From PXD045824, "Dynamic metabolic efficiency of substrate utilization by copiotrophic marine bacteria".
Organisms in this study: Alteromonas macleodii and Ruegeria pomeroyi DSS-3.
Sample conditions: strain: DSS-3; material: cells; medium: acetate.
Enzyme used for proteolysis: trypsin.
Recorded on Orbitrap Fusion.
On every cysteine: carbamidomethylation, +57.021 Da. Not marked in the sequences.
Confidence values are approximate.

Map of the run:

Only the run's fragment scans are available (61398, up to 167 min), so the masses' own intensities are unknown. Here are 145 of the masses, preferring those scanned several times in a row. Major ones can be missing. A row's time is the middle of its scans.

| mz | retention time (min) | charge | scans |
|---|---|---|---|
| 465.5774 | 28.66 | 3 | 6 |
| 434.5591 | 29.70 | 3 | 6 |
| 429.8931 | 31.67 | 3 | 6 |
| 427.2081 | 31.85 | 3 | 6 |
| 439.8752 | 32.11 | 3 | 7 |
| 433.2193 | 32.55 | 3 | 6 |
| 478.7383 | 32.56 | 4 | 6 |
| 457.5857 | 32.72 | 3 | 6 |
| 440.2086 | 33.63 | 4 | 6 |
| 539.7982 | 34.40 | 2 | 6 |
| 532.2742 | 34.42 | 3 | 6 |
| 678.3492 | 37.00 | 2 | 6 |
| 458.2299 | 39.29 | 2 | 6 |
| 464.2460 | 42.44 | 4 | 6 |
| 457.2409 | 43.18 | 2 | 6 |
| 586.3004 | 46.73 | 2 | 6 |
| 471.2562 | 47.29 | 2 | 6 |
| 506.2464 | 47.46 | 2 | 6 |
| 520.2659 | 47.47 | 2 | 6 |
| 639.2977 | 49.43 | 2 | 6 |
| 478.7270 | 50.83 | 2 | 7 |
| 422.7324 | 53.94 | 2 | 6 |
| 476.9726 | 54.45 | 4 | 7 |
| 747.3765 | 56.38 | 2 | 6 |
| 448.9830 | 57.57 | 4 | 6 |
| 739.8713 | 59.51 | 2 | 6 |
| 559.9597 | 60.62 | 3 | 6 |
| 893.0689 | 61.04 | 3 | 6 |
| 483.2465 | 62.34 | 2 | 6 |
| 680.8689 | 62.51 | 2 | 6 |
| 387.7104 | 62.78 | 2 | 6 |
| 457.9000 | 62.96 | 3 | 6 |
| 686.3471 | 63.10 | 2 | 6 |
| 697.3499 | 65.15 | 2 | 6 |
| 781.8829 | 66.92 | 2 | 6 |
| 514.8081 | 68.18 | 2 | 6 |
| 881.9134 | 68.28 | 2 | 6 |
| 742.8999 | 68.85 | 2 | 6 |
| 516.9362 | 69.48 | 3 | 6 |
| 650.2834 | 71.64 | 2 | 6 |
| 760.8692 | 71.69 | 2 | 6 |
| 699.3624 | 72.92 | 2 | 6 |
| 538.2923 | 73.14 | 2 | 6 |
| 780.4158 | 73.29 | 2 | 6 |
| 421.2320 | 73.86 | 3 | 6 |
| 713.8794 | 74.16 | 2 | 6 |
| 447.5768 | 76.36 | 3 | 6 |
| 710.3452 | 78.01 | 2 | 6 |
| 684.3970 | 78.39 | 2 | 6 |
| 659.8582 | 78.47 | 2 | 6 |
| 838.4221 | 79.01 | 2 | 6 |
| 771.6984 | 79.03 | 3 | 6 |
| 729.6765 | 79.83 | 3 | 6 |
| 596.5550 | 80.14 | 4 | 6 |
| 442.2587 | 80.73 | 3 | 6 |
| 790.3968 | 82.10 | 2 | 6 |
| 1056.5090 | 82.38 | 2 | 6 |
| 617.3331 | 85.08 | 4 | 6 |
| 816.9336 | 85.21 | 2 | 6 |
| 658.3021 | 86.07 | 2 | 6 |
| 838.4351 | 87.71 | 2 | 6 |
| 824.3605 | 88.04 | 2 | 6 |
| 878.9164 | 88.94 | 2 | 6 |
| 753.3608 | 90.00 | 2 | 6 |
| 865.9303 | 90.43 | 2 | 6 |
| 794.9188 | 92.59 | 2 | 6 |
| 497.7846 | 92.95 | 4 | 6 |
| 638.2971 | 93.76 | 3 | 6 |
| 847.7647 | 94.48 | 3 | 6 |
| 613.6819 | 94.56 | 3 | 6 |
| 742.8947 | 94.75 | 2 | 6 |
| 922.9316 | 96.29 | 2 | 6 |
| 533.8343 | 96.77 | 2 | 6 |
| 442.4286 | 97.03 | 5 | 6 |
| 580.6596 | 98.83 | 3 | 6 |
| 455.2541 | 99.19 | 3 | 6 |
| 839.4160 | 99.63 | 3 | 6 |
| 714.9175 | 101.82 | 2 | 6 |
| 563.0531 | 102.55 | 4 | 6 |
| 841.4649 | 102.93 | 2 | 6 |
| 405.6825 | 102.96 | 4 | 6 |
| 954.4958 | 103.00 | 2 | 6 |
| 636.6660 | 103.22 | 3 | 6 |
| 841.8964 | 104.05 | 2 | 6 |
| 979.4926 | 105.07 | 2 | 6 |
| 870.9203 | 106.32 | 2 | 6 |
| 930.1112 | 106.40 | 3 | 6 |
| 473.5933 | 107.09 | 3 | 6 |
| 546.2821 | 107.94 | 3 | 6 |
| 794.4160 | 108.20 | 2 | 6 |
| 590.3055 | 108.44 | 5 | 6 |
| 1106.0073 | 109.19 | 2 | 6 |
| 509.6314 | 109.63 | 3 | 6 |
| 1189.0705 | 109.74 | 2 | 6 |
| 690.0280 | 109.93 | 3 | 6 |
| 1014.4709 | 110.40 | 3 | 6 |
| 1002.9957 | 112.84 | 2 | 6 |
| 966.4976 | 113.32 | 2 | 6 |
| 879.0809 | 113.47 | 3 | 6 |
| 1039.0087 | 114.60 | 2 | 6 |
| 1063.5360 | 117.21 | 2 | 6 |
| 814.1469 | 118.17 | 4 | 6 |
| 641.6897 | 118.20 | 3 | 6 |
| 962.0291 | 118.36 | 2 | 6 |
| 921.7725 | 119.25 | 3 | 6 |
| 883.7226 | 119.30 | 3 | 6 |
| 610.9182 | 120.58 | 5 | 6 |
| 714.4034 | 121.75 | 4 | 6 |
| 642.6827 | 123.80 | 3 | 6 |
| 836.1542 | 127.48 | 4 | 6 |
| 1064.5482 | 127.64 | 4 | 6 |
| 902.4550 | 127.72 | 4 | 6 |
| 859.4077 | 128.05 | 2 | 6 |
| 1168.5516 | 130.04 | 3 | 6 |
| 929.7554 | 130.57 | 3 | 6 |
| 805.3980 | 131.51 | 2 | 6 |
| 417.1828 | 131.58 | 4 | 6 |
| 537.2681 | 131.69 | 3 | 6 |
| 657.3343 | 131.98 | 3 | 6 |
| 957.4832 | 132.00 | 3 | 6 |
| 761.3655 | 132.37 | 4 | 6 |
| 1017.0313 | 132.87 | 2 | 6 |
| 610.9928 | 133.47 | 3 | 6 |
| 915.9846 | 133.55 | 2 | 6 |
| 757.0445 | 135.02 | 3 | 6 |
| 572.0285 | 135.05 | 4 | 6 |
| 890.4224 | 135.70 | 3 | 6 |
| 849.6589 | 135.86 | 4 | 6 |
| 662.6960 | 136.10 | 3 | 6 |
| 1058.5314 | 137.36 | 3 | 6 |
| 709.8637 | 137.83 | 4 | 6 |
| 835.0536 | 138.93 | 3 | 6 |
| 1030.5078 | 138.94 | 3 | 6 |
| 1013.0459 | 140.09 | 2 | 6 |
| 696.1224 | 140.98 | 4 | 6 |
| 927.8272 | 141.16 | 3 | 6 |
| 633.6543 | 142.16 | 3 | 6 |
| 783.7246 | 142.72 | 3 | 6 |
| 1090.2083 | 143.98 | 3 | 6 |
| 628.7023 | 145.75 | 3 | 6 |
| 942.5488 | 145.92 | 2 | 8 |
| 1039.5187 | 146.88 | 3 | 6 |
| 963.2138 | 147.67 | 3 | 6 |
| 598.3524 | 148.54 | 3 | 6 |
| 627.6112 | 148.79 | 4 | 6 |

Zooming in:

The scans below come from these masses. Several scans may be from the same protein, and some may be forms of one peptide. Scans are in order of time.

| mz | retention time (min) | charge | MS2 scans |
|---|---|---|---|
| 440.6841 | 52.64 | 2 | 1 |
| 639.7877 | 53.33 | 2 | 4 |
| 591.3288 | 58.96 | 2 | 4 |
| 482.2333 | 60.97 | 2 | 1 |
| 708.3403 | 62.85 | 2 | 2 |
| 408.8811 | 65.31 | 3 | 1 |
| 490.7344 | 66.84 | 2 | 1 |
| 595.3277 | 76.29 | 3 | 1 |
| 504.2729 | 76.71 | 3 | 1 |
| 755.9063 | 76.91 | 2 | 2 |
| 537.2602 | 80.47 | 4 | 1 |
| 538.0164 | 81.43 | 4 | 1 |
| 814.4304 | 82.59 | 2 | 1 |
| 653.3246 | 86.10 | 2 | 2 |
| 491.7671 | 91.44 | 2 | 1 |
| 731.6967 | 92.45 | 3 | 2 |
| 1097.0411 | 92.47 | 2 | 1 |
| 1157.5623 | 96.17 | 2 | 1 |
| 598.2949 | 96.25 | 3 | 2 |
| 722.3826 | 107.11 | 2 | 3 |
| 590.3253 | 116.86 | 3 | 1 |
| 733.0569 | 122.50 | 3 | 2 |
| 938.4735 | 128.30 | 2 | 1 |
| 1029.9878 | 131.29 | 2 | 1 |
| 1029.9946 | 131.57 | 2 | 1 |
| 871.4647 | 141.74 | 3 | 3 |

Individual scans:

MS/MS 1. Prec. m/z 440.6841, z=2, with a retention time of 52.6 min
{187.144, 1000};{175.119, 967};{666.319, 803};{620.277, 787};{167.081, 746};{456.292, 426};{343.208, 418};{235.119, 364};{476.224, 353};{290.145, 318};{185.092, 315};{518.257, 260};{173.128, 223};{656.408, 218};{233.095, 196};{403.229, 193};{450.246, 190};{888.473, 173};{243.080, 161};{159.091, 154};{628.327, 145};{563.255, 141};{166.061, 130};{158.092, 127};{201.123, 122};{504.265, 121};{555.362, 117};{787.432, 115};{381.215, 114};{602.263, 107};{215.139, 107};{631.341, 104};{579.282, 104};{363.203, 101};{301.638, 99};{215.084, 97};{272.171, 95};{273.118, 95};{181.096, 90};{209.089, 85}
What each peak is: y1 175.119 | y2 290.145 | y3 476.224 | y4 563.255 | y5 620.277 | y1-NH3 158.092 | y2-NH3 273.118 | y5-H2O 602.263 | y5-H2O 2+ 301.638 | b2-H2O 243.080 | a2 233.095 | imm. W 159.091
Assignment: EMGSWDR (confidence 0.99)

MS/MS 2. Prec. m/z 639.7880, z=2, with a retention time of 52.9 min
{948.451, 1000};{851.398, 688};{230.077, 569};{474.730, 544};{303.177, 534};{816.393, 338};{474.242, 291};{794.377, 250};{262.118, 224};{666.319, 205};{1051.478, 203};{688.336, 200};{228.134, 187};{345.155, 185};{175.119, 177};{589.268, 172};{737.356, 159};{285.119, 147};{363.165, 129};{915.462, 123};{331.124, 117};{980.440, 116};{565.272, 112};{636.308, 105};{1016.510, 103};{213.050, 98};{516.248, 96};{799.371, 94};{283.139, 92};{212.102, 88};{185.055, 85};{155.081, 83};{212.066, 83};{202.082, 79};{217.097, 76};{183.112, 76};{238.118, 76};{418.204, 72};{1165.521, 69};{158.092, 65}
What each peak is: y1 175.119 | y2 303.177 | y9 2+ 589.268 | y1-NH3 158.092
Assignment: TICEKDDNQR (confidence 0.30); alternatively another sequence or form (confidence 0.70)
Likely co-fragmented peptide: FNTVQVDGNQR (2+, m/z 639.31): b2 262.118 | b3 363.165 | y4 474.242 | y6 688.336 | y7 816.393 | y8 915.462 | y9 1016.510

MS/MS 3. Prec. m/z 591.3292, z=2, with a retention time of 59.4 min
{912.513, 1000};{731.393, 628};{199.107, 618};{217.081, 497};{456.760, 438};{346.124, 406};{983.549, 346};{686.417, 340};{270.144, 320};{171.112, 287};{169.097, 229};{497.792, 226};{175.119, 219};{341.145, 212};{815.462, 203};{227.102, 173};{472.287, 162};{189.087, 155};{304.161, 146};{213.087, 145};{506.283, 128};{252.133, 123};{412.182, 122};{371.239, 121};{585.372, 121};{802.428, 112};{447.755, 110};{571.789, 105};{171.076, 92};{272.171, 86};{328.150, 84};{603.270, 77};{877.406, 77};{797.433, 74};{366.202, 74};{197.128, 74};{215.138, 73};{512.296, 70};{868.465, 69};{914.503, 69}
What each peak is: y1 175.119 | y3 371.239 | y4 472.287 | y5 585.372 | y6 686.417 | y7 815.462 | y8 912.513 | y8 2+ 456.760 | y9 983.549 | b2 199.107 | b3 270.144 | y8-H2O 2+ 447.755 | b3-H2O 252.133 | a2 171.112 | int(PA) 169.097 | int(PV) 197.128 | int(TI) 215.138 | int(PE) 227.102 | int(PET) 328.150
Assignment: TPAPETITPVR (confidence 0.99)
Likely co-fragmented peptide: TDEIPAPDQAPGAPHPR (3+, m/z 590.29): b2 217.081 | y2 272.171 | b3 346.124 | y4 506.283 | y7 731.393 | y8 802.428

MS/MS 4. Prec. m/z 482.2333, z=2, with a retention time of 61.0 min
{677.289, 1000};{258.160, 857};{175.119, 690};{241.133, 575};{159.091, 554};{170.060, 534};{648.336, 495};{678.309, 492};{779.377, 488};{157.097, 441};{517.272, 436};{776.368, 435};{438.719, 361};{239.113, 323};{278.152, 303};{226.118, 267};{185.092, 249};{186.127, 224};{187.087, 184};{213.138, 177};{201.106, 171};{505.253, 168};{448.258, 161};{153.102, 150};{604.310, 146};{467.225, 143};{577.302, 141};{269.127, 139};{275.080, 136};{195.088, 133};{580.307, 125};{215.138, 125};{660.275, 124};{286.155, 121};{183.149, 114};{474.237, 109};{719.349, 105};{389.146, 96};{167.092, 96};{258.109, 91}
What each peak is: y2 278.152 | y4 448.258 | y5 577.302 | y6 648.336 | y7 779.377 | y8 2+ 438.719 | b2 185.092 | a2 157.097 | int(AEG) 258.109 | int(MAEG) 389.146
Assignment: SPMAEGIMK (confidence 0.99)

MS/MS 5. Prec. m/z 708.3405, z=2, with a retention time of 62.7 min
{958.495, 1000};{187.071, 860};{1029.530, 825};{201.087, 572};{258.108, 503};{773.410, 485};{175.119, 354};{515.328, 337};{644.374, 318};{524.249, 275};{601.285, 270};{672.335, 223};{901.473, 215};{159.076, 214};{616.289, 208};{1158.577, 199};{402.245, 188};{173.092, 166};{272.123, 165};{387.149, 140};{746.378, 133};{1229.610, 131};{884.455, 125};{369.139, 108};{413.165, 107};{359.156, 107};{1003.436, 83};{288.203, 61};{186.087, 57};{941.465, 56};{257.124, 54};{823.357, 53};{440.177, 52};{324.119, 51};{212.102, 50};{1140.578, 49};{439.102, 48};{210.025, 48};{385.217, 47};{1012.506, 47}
What each peak is: y1 175.119 | y2 288.203 | y3 402.245 | y4 515.328 | y5 644.374 | y6 773.410 | y7 901.473 | y8 958.495 | y9 1029.530 | y10 1158.577 | y11 1229.610 | b2 187.071 | b3 258.108 | b4 387.149 | y3-NH3 385.217 | y8-NH3 941.465 | y9-NH3 1012.506 | b4-H2O 369.139 | b5-H2O 440.177 | a2 159.076 | a4 359.156 | int(EA-CO) 173.092 | int(GQ) 186.087 | int(EA) 201.087 | int(AGQ) 257.124 | int(AEA) 272.123
Assignment: GEAEAGQEELNIR (confidence 0.99)

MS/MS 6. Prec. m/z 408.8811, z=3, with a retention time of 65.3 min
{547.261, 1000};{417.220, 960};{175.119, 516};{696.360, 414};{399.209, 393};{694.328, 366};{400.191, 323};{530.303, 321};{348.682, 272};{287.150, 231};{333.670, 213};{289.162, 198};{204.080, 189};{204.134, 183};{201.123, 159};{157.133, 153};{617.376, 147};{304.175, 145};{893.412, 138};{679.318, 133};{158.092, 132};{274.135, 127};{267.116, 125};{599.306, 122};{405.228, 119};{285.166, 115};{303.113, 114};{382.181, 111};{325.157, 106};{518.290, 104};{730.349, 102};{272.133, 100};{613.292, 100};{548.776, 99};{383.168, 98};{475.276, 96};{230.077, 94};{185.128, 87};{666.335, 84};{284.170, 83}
What each peak is: y1 175.119 | y2 289.162 | y3 417.220 | y4 530.303 | b2 304.175 | b4 547.261 | b4 2+ 274.135 | b5 694.328 | y1-NH3 158.092 | y2-NH3 272.133 | y3-H2O 399.209 | y3-NH3 400.191 | b2-NH3 287.150 | a5 666.335 | int(RQ) 285.166
Assignment: FRQDFLQNR at M+1 (confidence 0.90)
Likely co-fragmented peptide: CAAILPGHMVR (3+, m/z 408.88): b3 303.113 | y3 405.228 | y5 599.306 | y6 696.360

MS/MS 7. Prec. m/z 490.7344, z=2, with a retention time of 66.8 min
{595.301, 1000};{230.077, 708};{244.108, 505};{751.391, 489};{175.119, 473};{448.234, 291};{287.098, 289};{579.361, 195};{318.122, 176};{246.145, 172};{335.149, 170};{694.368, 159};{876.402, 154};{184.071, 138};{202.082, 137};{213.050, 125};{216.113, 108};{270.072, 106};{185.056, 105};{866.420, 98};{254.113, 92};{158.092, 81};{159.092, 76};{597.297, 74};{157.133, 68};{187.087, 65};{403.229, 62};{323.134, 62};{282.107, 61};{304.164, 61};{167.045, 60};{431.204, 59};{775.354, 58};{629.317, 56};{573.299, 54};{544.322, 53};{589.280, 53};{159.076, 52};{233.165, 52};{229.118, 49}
What each peak is: y1 175.119 | y2 335.149 | y3 448.234 | y4 595.301 | y5 694.368 | y6 751.391 | y7 866.420 | b2 230.077 | b3 287.098 | y1-NH3 158.092 | y2-NH3 318.122 | y3-NH3 431.204 | b2-NH3 213.050 | b3-NH3 270.072 | a2 202.082 | int(GVF) 304.164
Assignment: NDGVFLCR (confidence 0.99)

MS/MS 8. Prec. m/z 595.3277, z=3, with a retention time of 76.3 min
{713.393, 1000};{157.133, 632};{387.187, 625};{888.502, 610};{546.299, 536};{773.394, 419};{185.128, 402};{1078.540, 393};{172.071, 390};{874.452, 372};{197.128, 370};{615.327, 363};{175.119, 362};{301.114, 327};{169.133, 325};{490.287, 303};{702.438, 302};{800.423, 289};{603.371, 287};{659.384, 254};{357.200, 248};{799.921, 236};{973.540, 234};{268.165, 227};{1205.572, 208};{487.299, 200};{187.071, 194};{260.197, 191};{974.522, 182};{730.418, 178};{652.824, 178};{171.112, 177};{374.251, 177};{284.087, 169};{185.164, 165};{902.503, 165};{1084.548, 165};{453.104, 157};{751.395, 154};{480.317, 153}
What each peak is: y1 175.119 | y3 374.251 | y5 546.299 | y6 659.384 | y7 730.418 | y12 1205.572 | y13 2+ 652.824 | b2 197.128 | b5 480.317 | y7-NH3 713.393 | y7-NH3 2+ 357.200 | a2 169.133 | int(PVA) 268.165
Assignment: VPVALVGSSDEALGDAKR (confidence 0.90)
Likely co-fragmented peptide: NGEGEVLTELK (2+, m/z 594.81): b2 172.071 | y2 260.197 | b3 301.114 | y4 490.287 | y5 603.371 | y6 702.438 | y8 888.502

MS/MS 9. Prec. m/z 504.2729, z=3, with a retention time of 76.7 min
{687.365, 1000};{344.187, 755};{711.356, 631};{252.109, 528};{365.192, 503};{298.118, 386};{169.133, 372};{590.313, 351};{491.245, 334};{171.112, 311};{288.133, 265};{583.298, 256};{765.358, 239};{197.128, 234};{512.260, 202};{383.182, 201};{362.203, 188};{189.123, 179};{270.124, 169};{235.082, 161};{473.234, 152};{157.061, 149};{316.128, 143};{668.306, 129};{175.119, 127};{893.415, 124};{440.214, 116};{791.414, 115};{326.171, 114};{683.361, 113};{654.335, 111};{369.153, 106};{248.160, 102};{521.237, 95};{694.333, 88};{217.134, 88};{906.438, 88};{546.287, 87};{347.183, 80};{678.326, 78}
What each peak is: y2 248.160 | y3 362.203 | y4 491.245 | y5 590.313 | y6 687.365 | y6 2+ 344.187 | b2 252.109 | b3 365.192 | b4 512.260 | b5 583.298 | b6 654.335 | b7 711.356 | y4-H2O 473.234 | b2-NH3 235.082 | b3-H2O 347.183 | b7-NH3 694.333 | a7 683.361 | int(PV-CO) 169.133 | int(GI) 171.112 | int(PV) 197.128 | int(PVE) 326.171 | int(PVEN) 440.214
Assignment: NHLFAAGIPVENTK (confidence 0.99)

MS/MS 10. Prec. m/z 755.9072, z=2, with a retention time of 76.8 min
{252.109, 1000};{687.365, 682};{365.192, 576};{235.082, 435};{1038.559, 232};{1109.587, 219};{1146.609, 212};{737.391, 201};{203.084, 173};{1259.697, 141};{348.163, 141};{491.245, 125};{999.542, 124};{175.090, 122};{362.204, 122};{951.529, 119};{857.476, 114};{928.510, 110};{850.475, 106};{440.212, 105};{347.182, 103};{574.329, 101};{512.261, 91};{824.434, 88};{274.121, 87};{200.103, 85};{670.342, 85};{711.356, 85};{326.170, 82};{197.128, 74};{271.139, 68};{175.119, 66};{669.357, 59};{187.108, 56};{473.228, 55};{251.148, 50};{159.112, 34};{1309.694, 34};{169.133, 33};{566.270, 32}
Same neutral mass as scan 9, in a different charge state and at about the same time. Shared peaks include scan 9's b2, b3, b4, b7, y3, y4 and y6.
What each peak is: y3 362.204 | y4 491.245 | y6 687.365 | y8 857.476 | y9 928.510 | y10 999.542 | y11 1146.609 | y12 1259.697 | b2 252.109 | b3 365.192 | b4 512.261 | b7 711.356 | b8 824.434 | y6-H2O 669.357 | y6-NH3 670.342 | b2-NH3 235.082 | b3-H2O 347.182 | b3-NH3 348.163 | b5-NH3 566.270 | int(PV-CO) 169.133 | int(PV) 197.128 | int(AAG) 200.103 | int(HL) 251.148 | int(PVE) 326.170 | int(PVEN) 440.212
Assignment: NHLFAAGIPVENTK (confidence 0.99)

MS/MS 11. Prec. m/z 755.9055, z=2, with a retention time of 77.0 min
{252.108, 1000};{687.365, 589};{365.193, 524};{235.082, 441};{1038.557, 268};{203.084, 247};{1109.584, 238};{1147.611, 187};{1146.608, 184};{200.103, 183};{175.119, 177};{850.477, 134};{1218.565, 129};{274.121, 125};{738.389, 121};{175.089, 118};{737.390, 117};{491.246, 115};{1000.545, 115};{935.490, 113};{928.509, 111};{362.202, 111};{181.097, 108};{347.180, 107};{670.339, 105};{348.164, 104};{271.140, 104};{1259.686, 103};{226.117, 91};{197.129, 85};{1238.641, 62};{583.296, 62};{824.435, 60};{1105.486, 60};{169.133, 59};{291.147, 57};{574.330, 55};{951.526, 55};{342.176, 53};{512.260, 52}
Same neutral mass as scan 9, in a different charge state and at about the same time. Shared peaks include that scan's b2, b3, b4, b5, y3, y4 and y6.
What each peak is: y3 362.202 | y4 491.246 | y6 687.365 | y9 928.509 | y11 1146.608 | y12 1259.686 | b2 252.108 | b3 365.193 | b4 512.260 | b5 583.296 | b8 824.435 | y6-NH3 670.339 | b2-NH3 235.082 | b3-H2O 347.180 | b3-NH3 348.164 | int(PV-CO) 169.133 | int(PV) 197.129 | int(AAG) 200.103 | y11 M+1 1147.611
Assignment: NHLFAAGIPVENTK (confidence 0.99)

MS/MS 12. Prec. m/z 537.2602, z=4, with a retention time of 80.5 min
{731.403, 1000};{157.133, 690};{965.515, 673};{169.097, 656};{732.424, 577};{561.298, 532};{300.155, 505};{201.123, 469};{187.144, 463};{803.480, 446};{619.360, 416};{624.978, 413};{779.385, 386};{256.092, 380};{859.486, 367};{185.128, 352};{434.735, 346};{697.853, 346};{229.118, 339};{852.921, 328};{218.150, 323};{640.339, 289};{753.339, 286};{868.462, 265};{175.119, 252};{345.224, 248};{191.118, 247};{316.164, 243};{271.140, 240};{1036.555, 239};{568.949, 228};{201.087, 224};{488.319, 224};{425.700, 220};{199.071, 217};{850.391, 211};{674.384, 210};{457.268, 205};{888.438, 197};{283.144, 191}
What each peak is: y1 175.119 | y3 345.224 | y5 561.298 | y6 674.384 | y7 731.403 | y8 868.462 | y8 2+ 434.735 | y9 965.515 | y10 1036.555 | y12 2+ 640.339 | y13 2+ 697.853 | y14 2+ 779.385 | y15 2+ 852.921 | y15 3+ 568.949 | y16 2+ 888.438 | y17 3+ 624.978 | b3-H2O 256.092 | int(PA) 169.097 | int(LS) 201.123 | int(ELG) 300.155 | int(PAF) 316.164
Assignment: GSEPAFYDKDAPHGLSELGR (confidence 0.99)
Likely co-fragmented peptide: AAQALMLTVR (2+, m/z 537.31): b3 271.140 | y4 488.319 | y5 619.360 | y7 803.480

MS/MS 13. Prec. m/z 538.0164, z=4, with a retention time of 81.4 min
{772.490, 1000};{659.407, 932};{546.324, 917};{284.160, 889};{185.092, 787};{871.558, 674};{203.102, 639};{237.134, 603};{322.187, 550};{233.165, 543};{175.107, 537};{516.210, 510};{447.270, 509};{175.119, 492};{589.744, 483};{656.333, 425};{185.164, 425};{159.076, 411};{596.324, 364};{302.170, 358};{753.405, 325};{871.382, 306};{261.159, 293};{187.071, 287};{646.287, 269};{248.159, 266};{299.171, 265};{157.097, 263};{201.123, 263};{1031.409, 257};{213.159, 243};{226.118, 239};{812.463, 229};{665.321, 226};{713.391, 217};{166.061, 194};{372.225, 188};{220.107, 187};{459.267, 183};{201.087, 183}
What each peak is: y1 175.119 | y4 459.267 | y5 596.324 | y7 871.382 | y8 1031.409 | y8 2+ 516.210 | y9 2+ 589.744 | y10 2+ 646.287 | b2 237.134 | b4 447.270
Assignment: VHPLPQSVLFCCDHNAVR (confidence 0.99)
Likely co-fragmented peptide: TTVILGQLTK (2+, m/z 537.33): b2 203.102 | y2 248.159 | b3 302.170 | y5 546.324 | y6 659.407 | y7 772.490 | y8 871.558

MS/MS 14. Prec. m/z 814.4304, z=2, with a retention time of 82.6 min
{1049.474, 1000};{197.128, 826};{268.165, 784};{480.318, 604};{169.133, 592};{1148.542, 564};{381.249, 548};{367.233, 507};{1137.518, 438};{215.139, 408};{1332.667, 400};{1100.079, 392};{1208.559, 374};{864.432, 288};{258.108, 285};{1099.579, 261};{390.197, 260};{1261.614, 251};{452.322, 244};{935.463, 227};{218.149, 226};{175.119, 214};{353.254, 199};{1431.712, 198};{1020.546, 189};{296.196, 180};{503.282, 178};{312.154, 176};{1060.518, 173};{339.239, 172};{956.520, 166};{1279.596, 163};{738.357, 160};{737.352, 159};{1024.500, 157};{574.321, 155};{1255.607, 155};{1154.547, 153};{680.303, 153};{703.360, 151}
Against scan 8, this peptide measures about 156.12 Da lighter. The peaks in common include that scan's b2 and b5. Shifted by that mass: scan 8's y12 to 1049.474 (y11 here).
What each peak is: y2 218.149 | y4 390.197 | y5 503.282 | y6 574.321 | y7 703.360 | y11 1049.474 | y12 1148.542 | y13 1261.614 | y14 1332.667 | b2 197.128 | b3 296.196 | b4 367.233 | b5 480.318 | a2 169.133 | a4 339.239 | a5 452.322 | int(PVA) 268.165 | int(PVAL) 381.249
Assignment: VPVALVGSSDEALGDAK (confidence 0.99)

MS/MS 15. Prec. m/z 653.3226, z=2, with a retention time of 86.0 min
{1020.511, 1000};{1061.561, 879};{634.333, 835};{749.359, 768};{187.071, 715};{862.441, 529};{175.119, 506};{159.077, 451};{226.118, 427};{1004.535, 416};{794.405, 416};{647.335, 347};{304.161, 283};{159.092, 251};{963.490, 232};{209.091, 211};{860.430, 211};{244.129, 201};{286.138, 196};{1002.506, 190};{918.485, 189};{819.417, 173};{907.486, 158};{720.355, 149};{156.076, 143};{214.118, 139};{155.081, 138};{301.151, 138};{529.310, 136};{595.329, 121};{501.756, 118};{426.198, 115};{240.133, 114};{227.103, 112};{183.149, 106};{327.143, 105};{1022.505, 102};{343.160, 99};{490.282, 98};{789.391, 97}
What each peak is: y1 175.119 | y4 490.282 | y6 634.333 | y7 749.359 | y8 862.441 | y9 963.490 | y10 1020.511 | b2 187.071 | b3 286.138 | b4 343.160 | y10-H2O 1002.506 | y10-H2O 2+ 501.756 | b5-H2O 426.198 | a2 159.077
Assignment: DAVGTLDGSAMLR (confidence 0.90)
Likely co-fragmented peptide: DKGPLFTLEER (2+, m/z 652.85): b2 244.129 | b3 301.151 | y2 304.161 | y5 647.335 | y6 794.405 | y7 907.486 | y8 1004.535 | y9 1061.561

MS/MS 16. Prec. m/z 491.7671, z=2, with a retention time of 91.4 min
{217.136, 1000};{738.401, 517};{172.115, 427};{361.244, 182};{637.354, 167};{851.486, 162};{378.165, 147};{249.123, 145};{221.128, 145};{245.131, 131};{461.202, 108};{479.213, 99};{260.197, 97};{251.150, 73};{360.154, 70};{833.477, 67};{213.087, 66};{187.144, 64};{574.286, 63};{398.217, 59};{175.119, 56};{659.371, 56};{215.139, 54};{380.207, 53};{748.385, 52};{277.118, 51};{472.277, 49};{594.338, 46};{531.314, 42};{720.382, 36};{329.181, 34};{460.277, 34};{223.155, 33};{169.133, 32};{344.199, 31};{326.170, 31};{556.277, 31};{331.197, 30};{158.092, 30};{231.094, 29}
What each peak is: y2 260.197 | y3 361.244 | y5 637.354 | y6 738.401 | y7 851.486 | b2 245.131 | y4-H2O 472.277 | y7-H2O 833.477 | a2 217.136 | int(LT-CO) 187.144 | int(LT) 215.139 | int(TF-CO) 221.128 | int(TF) 249.123 | int(FE) 277.118 | int(TFE-H2O) 360.154 | int(TFE) 378.165 | int(TFET) 479.213
Assignment: MLTFETLK (confidence 0.99)

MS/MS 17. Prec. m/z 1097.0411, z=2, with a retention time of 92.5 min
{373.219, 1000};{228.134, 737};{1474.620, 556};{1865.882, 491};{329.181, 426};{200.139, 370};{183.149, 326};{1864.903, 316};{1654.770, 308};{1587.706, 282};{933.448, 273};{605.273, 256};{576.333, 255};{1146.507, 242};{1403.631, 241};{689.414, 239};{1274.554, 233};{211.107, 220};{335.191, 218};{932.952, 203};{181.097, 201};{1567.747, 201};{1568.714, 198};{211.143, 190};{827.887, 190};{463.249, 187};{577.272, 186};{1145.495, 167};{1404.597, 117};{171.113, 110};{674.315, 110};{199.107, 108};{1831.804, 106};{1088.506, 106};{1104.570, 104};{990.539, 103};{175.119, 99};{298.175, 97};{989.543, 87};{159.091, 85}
What each peak is: y3 335.191 | y4 463.249 | y5 576.333 | y6 689.414 | y8 989.543 | y9 1104.570 | y13 1567.747 | y14 1654.770 | y14 2+ 827.887 | y16 1864.903 | y16 2+ 932.952 | b2 228.134 | b3 329.181 | b2-NH3 211.107 | a2 200.139 | int(TP-CO) 171.113 | int(TP-H2O) 181.097 | int(PI-CO) 183.149 | int(TP) 199.107 | int(PI) 211.143 | int(PIS) 298.175 | y16 2+ M+1 933.448 | y8 M+1 990.539
Assignment: NLTPISGYNEDYHILQTSK (confidence 0.99)

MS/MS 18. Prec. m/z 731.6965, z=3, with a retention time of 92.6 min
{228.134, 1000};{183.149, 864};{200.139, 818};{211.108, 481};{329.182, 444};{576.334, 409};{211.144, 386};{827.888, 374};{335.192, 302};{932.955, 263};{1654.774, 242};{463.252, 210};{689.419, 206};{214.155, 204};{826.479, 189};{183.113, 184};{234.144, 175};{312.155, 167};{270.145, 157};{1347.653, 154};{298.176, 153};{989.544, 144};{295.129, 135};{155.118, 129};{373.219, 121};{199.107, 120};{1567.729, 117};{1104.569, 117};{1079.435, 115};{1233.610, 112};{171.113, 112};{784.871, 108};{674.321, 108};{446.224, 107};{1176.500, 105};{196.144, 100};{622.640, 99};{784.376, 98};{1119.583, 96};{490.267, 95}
The same neutral mass as scan 17, at another charge and at about the same time. The peaks in common include scan 17's y5, y6, y8, y9, y13, y14, y14 2+ and y16 2+.
What each peak is: y2 234.144 | y3 335.192 | y4 463.252 | y5 576.334 | y6 689.419 | y7 826.479 | y8 989.544 | y9 1104.569 | y10 1233.610 | y11 1347.653 | y13 1567.729 | y13 2+ 784.376 | y14 1654.774 | y14 2+ 827.888 | y16 2+ 932.955 | b2 228.134 | b3 329.182 | y4-NH3 446.224 | b2-NH3 211.108 | b3-NH3 312.155 | a2 200.139 | int(TP-CO) 171.113 | int(PI-CO) 183.149 | int(TP) 199.107 | int(PI) 211.144 | int(PIS) 298.176 | y13 2+ M+1 784.871
Assignment: NLTPISGYNEDYHILQTSK (confidence 0.99)

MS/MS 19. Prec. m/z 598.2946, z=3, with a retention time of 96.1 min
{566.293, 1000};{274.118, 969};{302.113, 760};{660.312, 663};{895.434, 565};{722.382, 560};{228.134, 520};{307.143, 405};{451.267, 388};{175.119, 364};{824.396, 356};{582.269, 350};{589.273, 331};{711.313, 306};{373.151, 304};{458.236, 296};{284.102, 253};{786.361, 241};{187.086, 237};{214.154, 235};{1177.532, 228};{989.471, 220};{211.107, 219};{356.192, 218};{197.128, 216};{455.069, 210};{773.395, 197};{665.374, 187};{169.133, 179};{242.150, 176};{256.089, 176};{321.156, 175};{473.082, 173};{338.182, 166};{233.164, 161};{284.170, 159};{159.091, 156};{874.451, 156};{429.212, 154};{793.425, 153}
What each peak is: y2 284.170 | y4 458.236 | y5 589.273 | y6 660.312 | y7 773.395 | y8 874.451 | y9 989.471 | y11 1177.532 | b2 228.134 | b3 356.192 | y8-NH3 2+ 429.212 | b2-NH3 211.107 | b3-H2O 338.182 | b4-H2O 451.267
Assignment: VQQLFGMDTIAMSSHK (confidence 0.99)

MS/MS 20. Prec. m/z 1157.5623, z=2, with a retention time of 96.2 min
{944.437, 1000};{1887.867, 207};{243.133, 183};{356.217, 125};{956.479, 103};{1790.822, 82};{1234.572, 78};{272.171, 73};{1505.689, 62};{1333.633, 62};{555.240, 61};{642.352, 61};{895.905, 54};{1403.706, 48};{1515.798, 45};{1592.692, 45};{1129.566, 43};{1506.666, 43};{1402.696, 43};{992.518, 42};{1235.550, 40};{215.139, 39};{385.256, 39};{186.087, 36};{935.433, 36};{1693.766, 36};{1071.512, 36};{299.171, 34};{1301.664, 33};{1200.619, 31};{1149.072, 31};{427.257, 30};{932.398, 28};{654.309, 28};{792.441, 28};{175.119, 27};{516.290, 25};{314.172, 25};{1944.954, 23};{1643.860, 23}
What each peak is: y1 175.119 | y2 272.171 | y3 385.256 | y6 642.352 | y9 956.479 | y10 1071.512 | y11 1234.572 | y12 1333.633 | y14 1505.689 | y15 1592.692 | y16 1693.766 | y17 1790.822 | y17 2+ 895.905 | y18 1887.867 | y18 2+ 944.437 | b2 243.133 | b3 356.217 | b4 427.257 | y18-H2O 2+ 935.433 | a2 215.139 | int(ELA) 314.172 | int(PPTSGD) 555.240
Assignment: LELAPPTSGDVYDNAEAGEIPR (confidence 0.99)
Likely co-fragmented peptide: ANLADANGALTTAHAEYINAVGR (2+, m/z 1157.08): b2 186.087 | b3 299.171 | y5 516.290 | y9 992.518 | y10 1129.566 | y12 1301.664 | y13 1402.696 | y14 1515.798

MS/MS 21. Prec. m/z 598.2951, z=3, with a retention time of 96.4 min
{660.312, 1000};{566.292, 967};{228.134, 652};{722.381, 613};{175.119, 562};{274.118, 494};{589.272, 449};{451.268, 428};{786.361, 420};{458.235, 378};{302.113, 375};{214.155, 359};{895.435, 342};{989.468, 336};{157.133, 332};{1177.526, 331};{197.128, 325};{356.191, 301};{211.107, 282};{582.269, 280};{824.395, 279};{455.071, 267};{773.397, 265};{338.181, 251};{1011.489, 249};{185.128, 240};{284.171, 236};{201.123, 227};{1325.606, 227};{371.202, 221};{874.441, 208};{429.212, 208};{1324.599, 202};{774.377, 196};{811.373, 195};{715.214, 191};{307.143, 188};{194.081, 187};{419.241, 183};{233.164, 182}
Same precursor as scan 19 and at about the same time. Shared peaks include scan 19's y2, y4, y5, y6, y7, y8, y9 and y11.
What each peak is: y2 284.171 | y3 371.202 | y4 458.235 | y5 589.272 | y6 660.312 | y7 773.397 | y8 874.441 | y9 989.468 | y11 1177.526 | y12 1324.599 | b2 228.134 | b3 356.191 | y8-NH3 2+ 429.212 | y14-H2O 2+ 774.377 | b2-NH3 211.107 | b3-H2O 338.181 | b4-H2O 451.268 | int(IA-CO) 157.133 | int(IA) 185.128 | y12 M+1 1325.606
Assignment: VQQLFGMDTIAMSSHK (confidence 0.99)

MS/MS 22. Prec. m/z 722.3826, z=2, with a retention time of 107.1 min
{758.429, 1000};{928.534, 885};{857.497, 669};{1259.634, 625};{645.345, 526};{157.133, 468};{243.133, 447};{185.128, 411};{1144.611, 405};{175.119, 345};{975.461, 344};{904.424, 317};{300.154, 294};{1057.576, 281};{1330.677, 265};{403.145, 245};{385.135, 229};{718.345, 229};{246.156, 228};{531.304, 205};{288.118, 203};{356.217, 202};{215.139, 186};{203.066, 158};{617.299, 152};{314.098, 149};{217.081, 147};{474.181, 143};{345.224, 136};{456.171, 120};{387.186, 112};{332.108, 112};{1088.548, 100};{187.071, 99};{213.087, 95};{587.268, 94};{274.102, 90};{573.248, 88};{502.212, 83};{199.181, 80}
What each peak is: y1 175.119 | y2 246.156 | y3 345.224 | y4 531.304 | y5 645.345 | y6 758.429 | y7 857.497 | y8 928.534 | y9 1057.576 | y10 1144.611 | y11 1259.634 | y12 1330.677 | b2 185.128 | b3 300.154 | b4 387.186 | b6 587.268 | a2 157.133 | int(AD) 187.071 | int(DS) 203.066 | int(SE) 217.081 | int(ADS) 274.102 | int(SEA) 288.118 | int(DSE-H2O) 314.098 | int(DSE) 332.108 | int(ADSE) 403.145
Assignment: IADSEAVLNWVAR (confidence 0.99)
Likely co-fragmented peptide: LELLAWTGEQGAR (2+, m/z 722.38): b2 243.133 | b3 356.217 | y6 617.299 | y7 718.345 | y8 904.424 | y9 975.461 | y10 1088.548

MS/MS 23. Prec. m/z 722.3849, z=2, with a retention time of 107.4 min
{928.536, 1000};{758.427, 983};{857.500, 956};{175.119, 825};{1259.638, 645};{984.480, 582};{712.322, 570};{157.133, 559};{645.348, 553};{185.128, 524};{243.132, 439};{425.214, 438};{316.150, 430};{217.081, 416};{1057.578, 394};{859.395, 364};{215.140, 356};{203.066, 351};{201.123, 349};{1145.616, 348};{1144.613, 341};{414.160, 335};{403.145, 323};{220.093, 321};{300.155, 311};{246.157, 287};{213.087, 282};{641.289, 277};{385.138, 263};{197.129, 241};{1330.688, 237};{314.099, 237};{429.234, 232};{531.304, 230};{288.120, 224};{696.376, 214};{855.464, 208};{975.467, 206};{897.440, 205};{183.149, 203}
Same precursor as scan 22 and at about the same time. Recurring here: that scan's y5, y6, y7, y8, y9, y10, y11 and y12.
What each peak is: y1 175.119 | y2 246.157 | y4 531.304 | y5 645.348 | y6 758.427 | y7 857.500 | y8 928.536 | y9 1057.578 | y10 1144.613 | y11 1259.638 | y12 1330.688 | b2 185.128 | b3 300.155 | a2 157.133 | int(DS) 203.066 | int(SE) 217.081 | int(SEA) 288.120 | int(ADSE) 403.145 | y10 M+1 1145.616
Assignment: IADSEAVLNWVAR (confidence 0.99)

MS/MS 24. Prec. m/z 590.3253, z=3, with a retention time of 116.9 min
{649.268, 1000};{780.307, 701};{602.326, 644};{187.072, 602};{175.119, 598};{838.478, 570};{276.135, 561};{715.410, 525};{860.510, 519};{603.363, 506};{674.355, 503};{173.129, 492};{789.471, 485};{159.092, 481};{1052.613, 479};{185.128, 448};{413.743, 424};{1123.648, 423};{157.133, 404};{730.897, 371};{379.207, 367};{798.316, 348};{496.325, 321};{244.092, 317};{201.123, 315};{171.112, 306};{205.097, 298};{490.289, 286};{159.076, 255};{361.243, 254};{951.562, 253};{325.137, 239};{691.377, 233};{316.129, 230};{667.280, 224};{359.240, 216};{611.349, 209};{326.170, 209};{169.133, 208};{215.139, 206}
What each peak is: y4 496.325 | y5 611.349 | y7 838.478 | y8 951.562 | y9 1052.613 | y10 1123.648
Assignment: AGEGFALATINLDHLVK (confidence 0.90)
Likely co-fragmented peptide: ESNAHQMIASVIETLK (3+, m/z 590.97): y3 361.243 | y4 490.289 | b6 667.280 | y7 789.471 | b7 798.316 | y8 860.510

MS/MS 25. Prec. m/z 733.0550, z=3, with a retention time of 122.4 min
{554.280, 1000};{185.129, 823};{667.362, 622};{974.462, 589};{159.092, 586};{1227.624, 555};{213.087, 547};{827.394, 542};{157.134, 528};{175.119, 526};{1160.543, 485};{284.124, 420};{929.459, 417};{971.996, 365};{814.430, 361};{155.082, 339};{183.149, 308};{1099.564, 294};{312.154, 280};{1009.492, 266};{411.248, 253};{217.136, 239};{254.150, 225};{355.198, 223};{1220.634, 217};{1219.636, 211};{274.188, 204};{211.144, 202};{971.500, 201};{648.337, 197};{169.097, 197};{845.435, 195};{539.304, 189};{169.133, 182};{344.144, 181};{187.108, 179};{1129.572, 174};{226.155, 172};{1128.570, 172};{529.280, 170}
What each peak is: y1 175.119 | y5 554.280 | y6 667.362 | y7 814.430 | y8 929.459 | y10 1099.564 | y12 1227.624 | y20 2+ 971.500 | b2 185.129 | a2 157.134 | int(PGV) 254.150 | int(PGVGFA) 529.280 | y20 2+ M+1 971.996
Assignment: ALAPGVGFASVGAGLDFLGGHQR (confidence 0.90)
Likely co-fragmented peptide: APDVLDDYFWFCQQHVR (3+, m/z 732.67): b2 169.097 | y2 274.188 | b3 284.124 | y3 411.248 | y4 539.304 | y6 827.394 | y7 974.462 | y8 1160.543

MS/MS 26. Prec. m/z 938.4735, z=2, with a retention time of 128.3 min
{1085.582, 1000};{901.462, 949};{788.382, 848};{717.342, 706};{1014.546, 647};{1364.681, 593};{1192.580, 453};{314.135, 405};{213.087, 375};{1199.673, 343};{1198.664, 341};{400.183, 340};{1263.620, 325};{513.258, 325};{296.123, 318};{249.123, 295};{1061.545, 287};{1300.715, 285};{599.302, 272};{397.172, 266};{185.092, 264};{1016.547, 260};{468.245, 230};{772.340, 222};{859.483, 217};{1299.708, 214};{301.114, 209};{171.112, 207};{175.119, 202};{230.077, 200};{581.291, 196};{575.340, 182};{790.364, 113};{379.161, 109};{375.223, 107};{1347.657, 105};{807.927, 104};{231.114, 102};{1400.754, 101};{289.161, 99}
What each peak is: none made
Assignment: unknown

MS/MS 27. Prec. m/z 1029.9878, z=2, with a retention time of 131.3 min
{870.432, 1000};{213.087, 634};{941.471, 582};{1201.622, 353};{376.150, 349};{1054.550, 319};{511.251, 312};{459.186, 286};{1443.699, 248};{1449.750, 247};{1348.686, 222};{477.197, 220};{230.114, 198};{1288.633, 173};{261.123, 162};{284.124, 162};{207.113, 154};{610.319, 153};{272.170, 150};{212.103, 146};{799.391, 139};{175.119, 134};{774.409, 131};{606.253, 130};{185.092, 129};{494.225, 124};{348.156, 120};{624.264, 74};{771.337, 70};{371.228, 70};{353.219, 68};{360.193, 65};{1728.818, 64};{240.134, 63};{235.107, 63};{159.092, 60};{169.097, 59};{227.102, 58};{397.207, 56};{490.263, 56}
What each peak is: y3 397.207 | y4 511.251 | y5 610.319 | y7 870.432 | y8 941.471 | y9 1054.550 | y10 1201.622 | y11 1348.686 | y12 1449.750 | b2 235.107 | y4-NH3 494.225 | a2 207.113 | int(AP) 169.097 | int(PD-CO) 185.092 | int(PD) 213.087 | int(PY) 261.123 | int(APD) 284.124 | int(PYV) 360.193 | int(PDY) 376.150 | int(PDYT) 477.197 | int(PDYTF) 624.264 | int(PDYTFF) 771.337
Assignment: YAPDYTFFLAPYVNSYK (confidence 0.90)

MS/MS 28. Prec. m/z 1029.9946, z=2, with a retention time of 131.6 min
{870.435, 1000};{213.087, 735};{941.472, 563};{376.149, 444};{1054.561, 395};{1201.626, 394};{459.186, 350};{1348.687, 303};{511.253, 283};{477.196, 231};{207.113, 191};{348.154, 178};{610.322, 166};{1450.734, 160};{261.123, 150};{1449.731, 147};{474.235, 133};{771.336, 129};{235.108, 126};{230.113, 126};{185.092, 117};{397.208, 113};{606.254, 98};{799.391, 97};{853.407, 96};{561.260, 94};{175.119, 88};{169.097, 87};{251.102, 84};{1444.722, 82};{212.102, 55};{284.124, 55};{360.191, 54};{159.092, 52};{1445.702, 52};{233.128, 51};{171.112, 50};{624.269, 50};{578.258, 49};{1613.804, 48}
The same precursor as scan 27 and at about the same time. The peaks in common include that scan's y4, y5, y7, y8, y9, y10, y11 and y12.
What each peak is: y3 397.208 | y4 511.253 | y5 610.322 | y7 870.435 | y8 941.472 | y9 1054.561 | y10 1201.626 | y11 1348.687 | y12 1449.731 | b2 235.108 | y7-NH3 853.407 | a2 207.113 | int(AP) 169.097 | int(PD-CO) 185.092 | int(PD) 213.087 | int(PY-CO) 233.128 | int(SY) 251.102 | int(PY) 261.123 | int(APD) 284.124 | int(PYV) 360.191 | int(PDY) 376.149 | int(PYVN) 474.235 | int(PDYT) 477.196 | int(PDYTF) 624.269 | int(PDYTFF) 771.336 | y12 M+1 1450.734
Assignment: YAPDYTFFLAPYVNSYK (confidence 0.99)

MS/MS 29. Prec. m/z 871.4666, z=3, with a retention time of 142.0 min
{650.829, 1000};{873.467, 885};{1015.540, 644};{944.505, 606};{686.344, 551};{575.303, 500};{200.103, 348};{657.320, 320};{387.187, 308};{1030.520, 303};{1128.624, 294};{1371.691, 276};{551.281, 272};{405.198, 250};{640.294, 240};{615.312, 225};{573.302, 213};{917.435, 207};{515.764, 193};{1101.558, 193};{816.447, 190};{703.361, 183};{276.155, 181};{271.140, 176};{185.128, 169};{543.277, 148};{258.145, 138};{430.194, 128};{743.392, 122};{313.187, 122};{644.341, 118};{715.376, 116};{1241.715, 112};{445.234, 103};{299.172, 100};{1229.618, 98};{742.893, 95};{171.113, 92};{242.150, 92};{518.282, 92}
What each peak is: y2 276.155 | y3 405.198 | y4 518.282 | y5 575.303 | y6 703.361 | y7 816.447 | y8 873.467 | y9 944.505 | y10 1015.540 | y11 1128.624 | y12 1241.715 | b2 171.113 | b5 430.194 | b6 543.277 | b7 657.320 | b9 917.435 | b10 1030.520 | b11 1101.558 | b12 1229.618 | b14 1371.691 | y2-H2O 258.145 | y3-H2O 387.187 | b7-NH3 640.294 | int(LA) 185.128 | int(AQ) 200.103 | int(LQ) 242.150 | int(AQA) 271.140 | int(GLQ) 299.172 | int(LAQ) 313.187 | int(PYLAQ) 573.302 | int(PYLAQA) 644.341
Assignment: IGGSDLNPYLAQAALLAAGLQGIEEK (confidence 0.99)

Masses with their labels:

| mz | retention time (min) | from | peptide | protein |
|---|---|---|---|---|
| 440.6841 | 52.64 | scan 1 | EMGSWDR | DUF374 domain-containing protein (Q5LVH2) |
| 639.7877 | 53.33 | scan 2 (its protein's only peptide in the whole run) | TICEKDDNQR (only a guess) | Fumarate reductase/succinate dehydrogenase flavoprotein domain-containing protein (A0A6T9Y7J0), if the peptide is right (rests on one peptide) |
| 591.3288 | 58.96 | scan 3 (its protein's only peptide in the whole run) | TPAPETITPVR | Uncharacterized protein (Q5LNR6) (rests on one peptide) |
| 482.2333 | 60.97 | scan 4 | SPMAEGIMK | arsC-2 |
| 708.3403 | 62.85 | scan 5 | GEAEAGQEELNIR | Gamma-glutamylisopropylamide synthetase, putative (Q5LQ88) |
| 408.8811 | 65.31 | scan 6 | FRQDFLQNR at M+1 | - |
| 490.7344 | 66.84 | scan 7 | NDGVFLCR | DUF374 domain-containing protein (Q5LVH2) |
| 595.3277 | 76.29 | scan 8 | VPVALVGSSDEALGDAKR | Glycosyl transferase, WecB/TagA/CpsF family (Q5LV51) |
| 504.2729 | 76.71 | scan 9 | NHLFAAGIPVENTK | Gamma-glutamylisopropylamide synthetase, putative (Q5LQ88) |
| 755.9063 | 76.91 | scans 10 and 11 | NHLFAAGIPVENTK | Gamma-glutamylisopropylamide synthetase, putative (Q5LQ88) |
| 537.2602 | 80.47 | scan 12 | GSEPAFYDKDAPHGLSELGR | Gamma-glutamylisopropylamide synthetase, putative (Q5LQ88) |
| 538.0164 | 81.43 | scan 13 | VHPLPQSVLFCCDHNAVR | arsC-2 |
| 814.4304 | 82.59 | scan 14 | VPVALVGSSDEALGDAK | Glycosyl transferase, WecB/TagA/CpsF family (Q5LV51) |
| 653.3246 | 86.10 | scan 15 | DAVGTLDGSAMLR | Gamma-glutamylisopropylamide synthetase, putative (Q5LQ88) |
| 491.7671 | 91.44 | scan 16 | MLTFETLK | Gamma-glutamylisopropylamide synthetase, putative (Q5LQ88) |
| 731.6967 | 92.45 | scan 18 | NLTPISGYNEDYHILQTSK | Gamma-glutamylisopropylamide synthetase, putative (Q5LQ88) |
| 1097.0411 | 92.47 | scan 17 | NLTPISGYNEDYHILQTSK | Gamma-glutamylisopropylamide synthetase, putative (Q5LQ88) |
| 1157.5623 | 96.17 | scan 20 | LELAPPTSGDVYDNAEAGEIPR | Gamma-glutamylisopropylamide synthetase, putative (Q5LQ88) |
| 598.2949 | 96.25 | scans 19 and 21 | VQQLFGMDTIAMSSHK | DUF374 domain-containing protein (Q5LVH2) |
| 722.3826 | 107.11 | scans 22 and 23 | IADSEAVLNWVAR | DUF374 domain-containing protein (Q5LVH2) |
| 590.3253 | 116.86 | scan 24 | AGEGFALATINLDHLVK | Glycosyl transferase, WecB/TagA/CpsF family (Q5LV51) |
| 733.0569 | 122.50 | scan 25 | ALAPGVGFASVGAGLDFLGGHQR | Glycosyl transferase, WecB/TagA/CpsF family (Q5LV51) |
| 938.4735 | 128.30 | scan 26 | unassigned | - |
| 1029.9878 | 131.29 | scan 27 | YAPDYTFFLAPYVNSYK | Gamma-glutamylisopropylamide synthetase, putative (Q5LQ88) |
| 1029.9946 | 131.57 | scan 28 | YAPDYTFFLAPYVNSYK | Gamma-glutamylisopropylamide synthetase, putative (Q5LQ88) |
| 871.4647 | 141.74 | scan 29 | IGGSDLNPYLAQAALLAAGLQGIEEK | Gamma-glutamylisopropylamide synthetase, putative (Q5LQ88) |

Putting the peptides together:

- Scans 1, 7, 19, 21, 22 and 23: 4 peptides of DUF374 domain-containing protein (SPO0729, Q5LVH2). These scans cover residues 7-19, 91-106, 166-172 and 181-188 of its 233 residues.
- Scans 4 and 13: 2 peptides of Arsenate reductase (arsC-2, Q5LLF4). These scans cover residues 2-28 of its 153 residues.
- Scans 5, 9, 10, 11, 12, 15, 16, 17, 18, 20, 27, 28 and 29: 9 peptides of Gamma-glutamylisopropylamide synthetase, putative (SPO2607, Q5LQ88). These scans cover residues 1-8, 160-178, 188-214, 267-286, 295-311, 350-397 and 401-413 of its 451 residues.
- Scans 8, 14, 24 and 25: 4 peptides of Glycosyl transferase, WecB/TagA/CpsF family (SPO0851, Q5LV51). These scans cover residues 30-46, 102-119 and 180-202 of its 250 residues.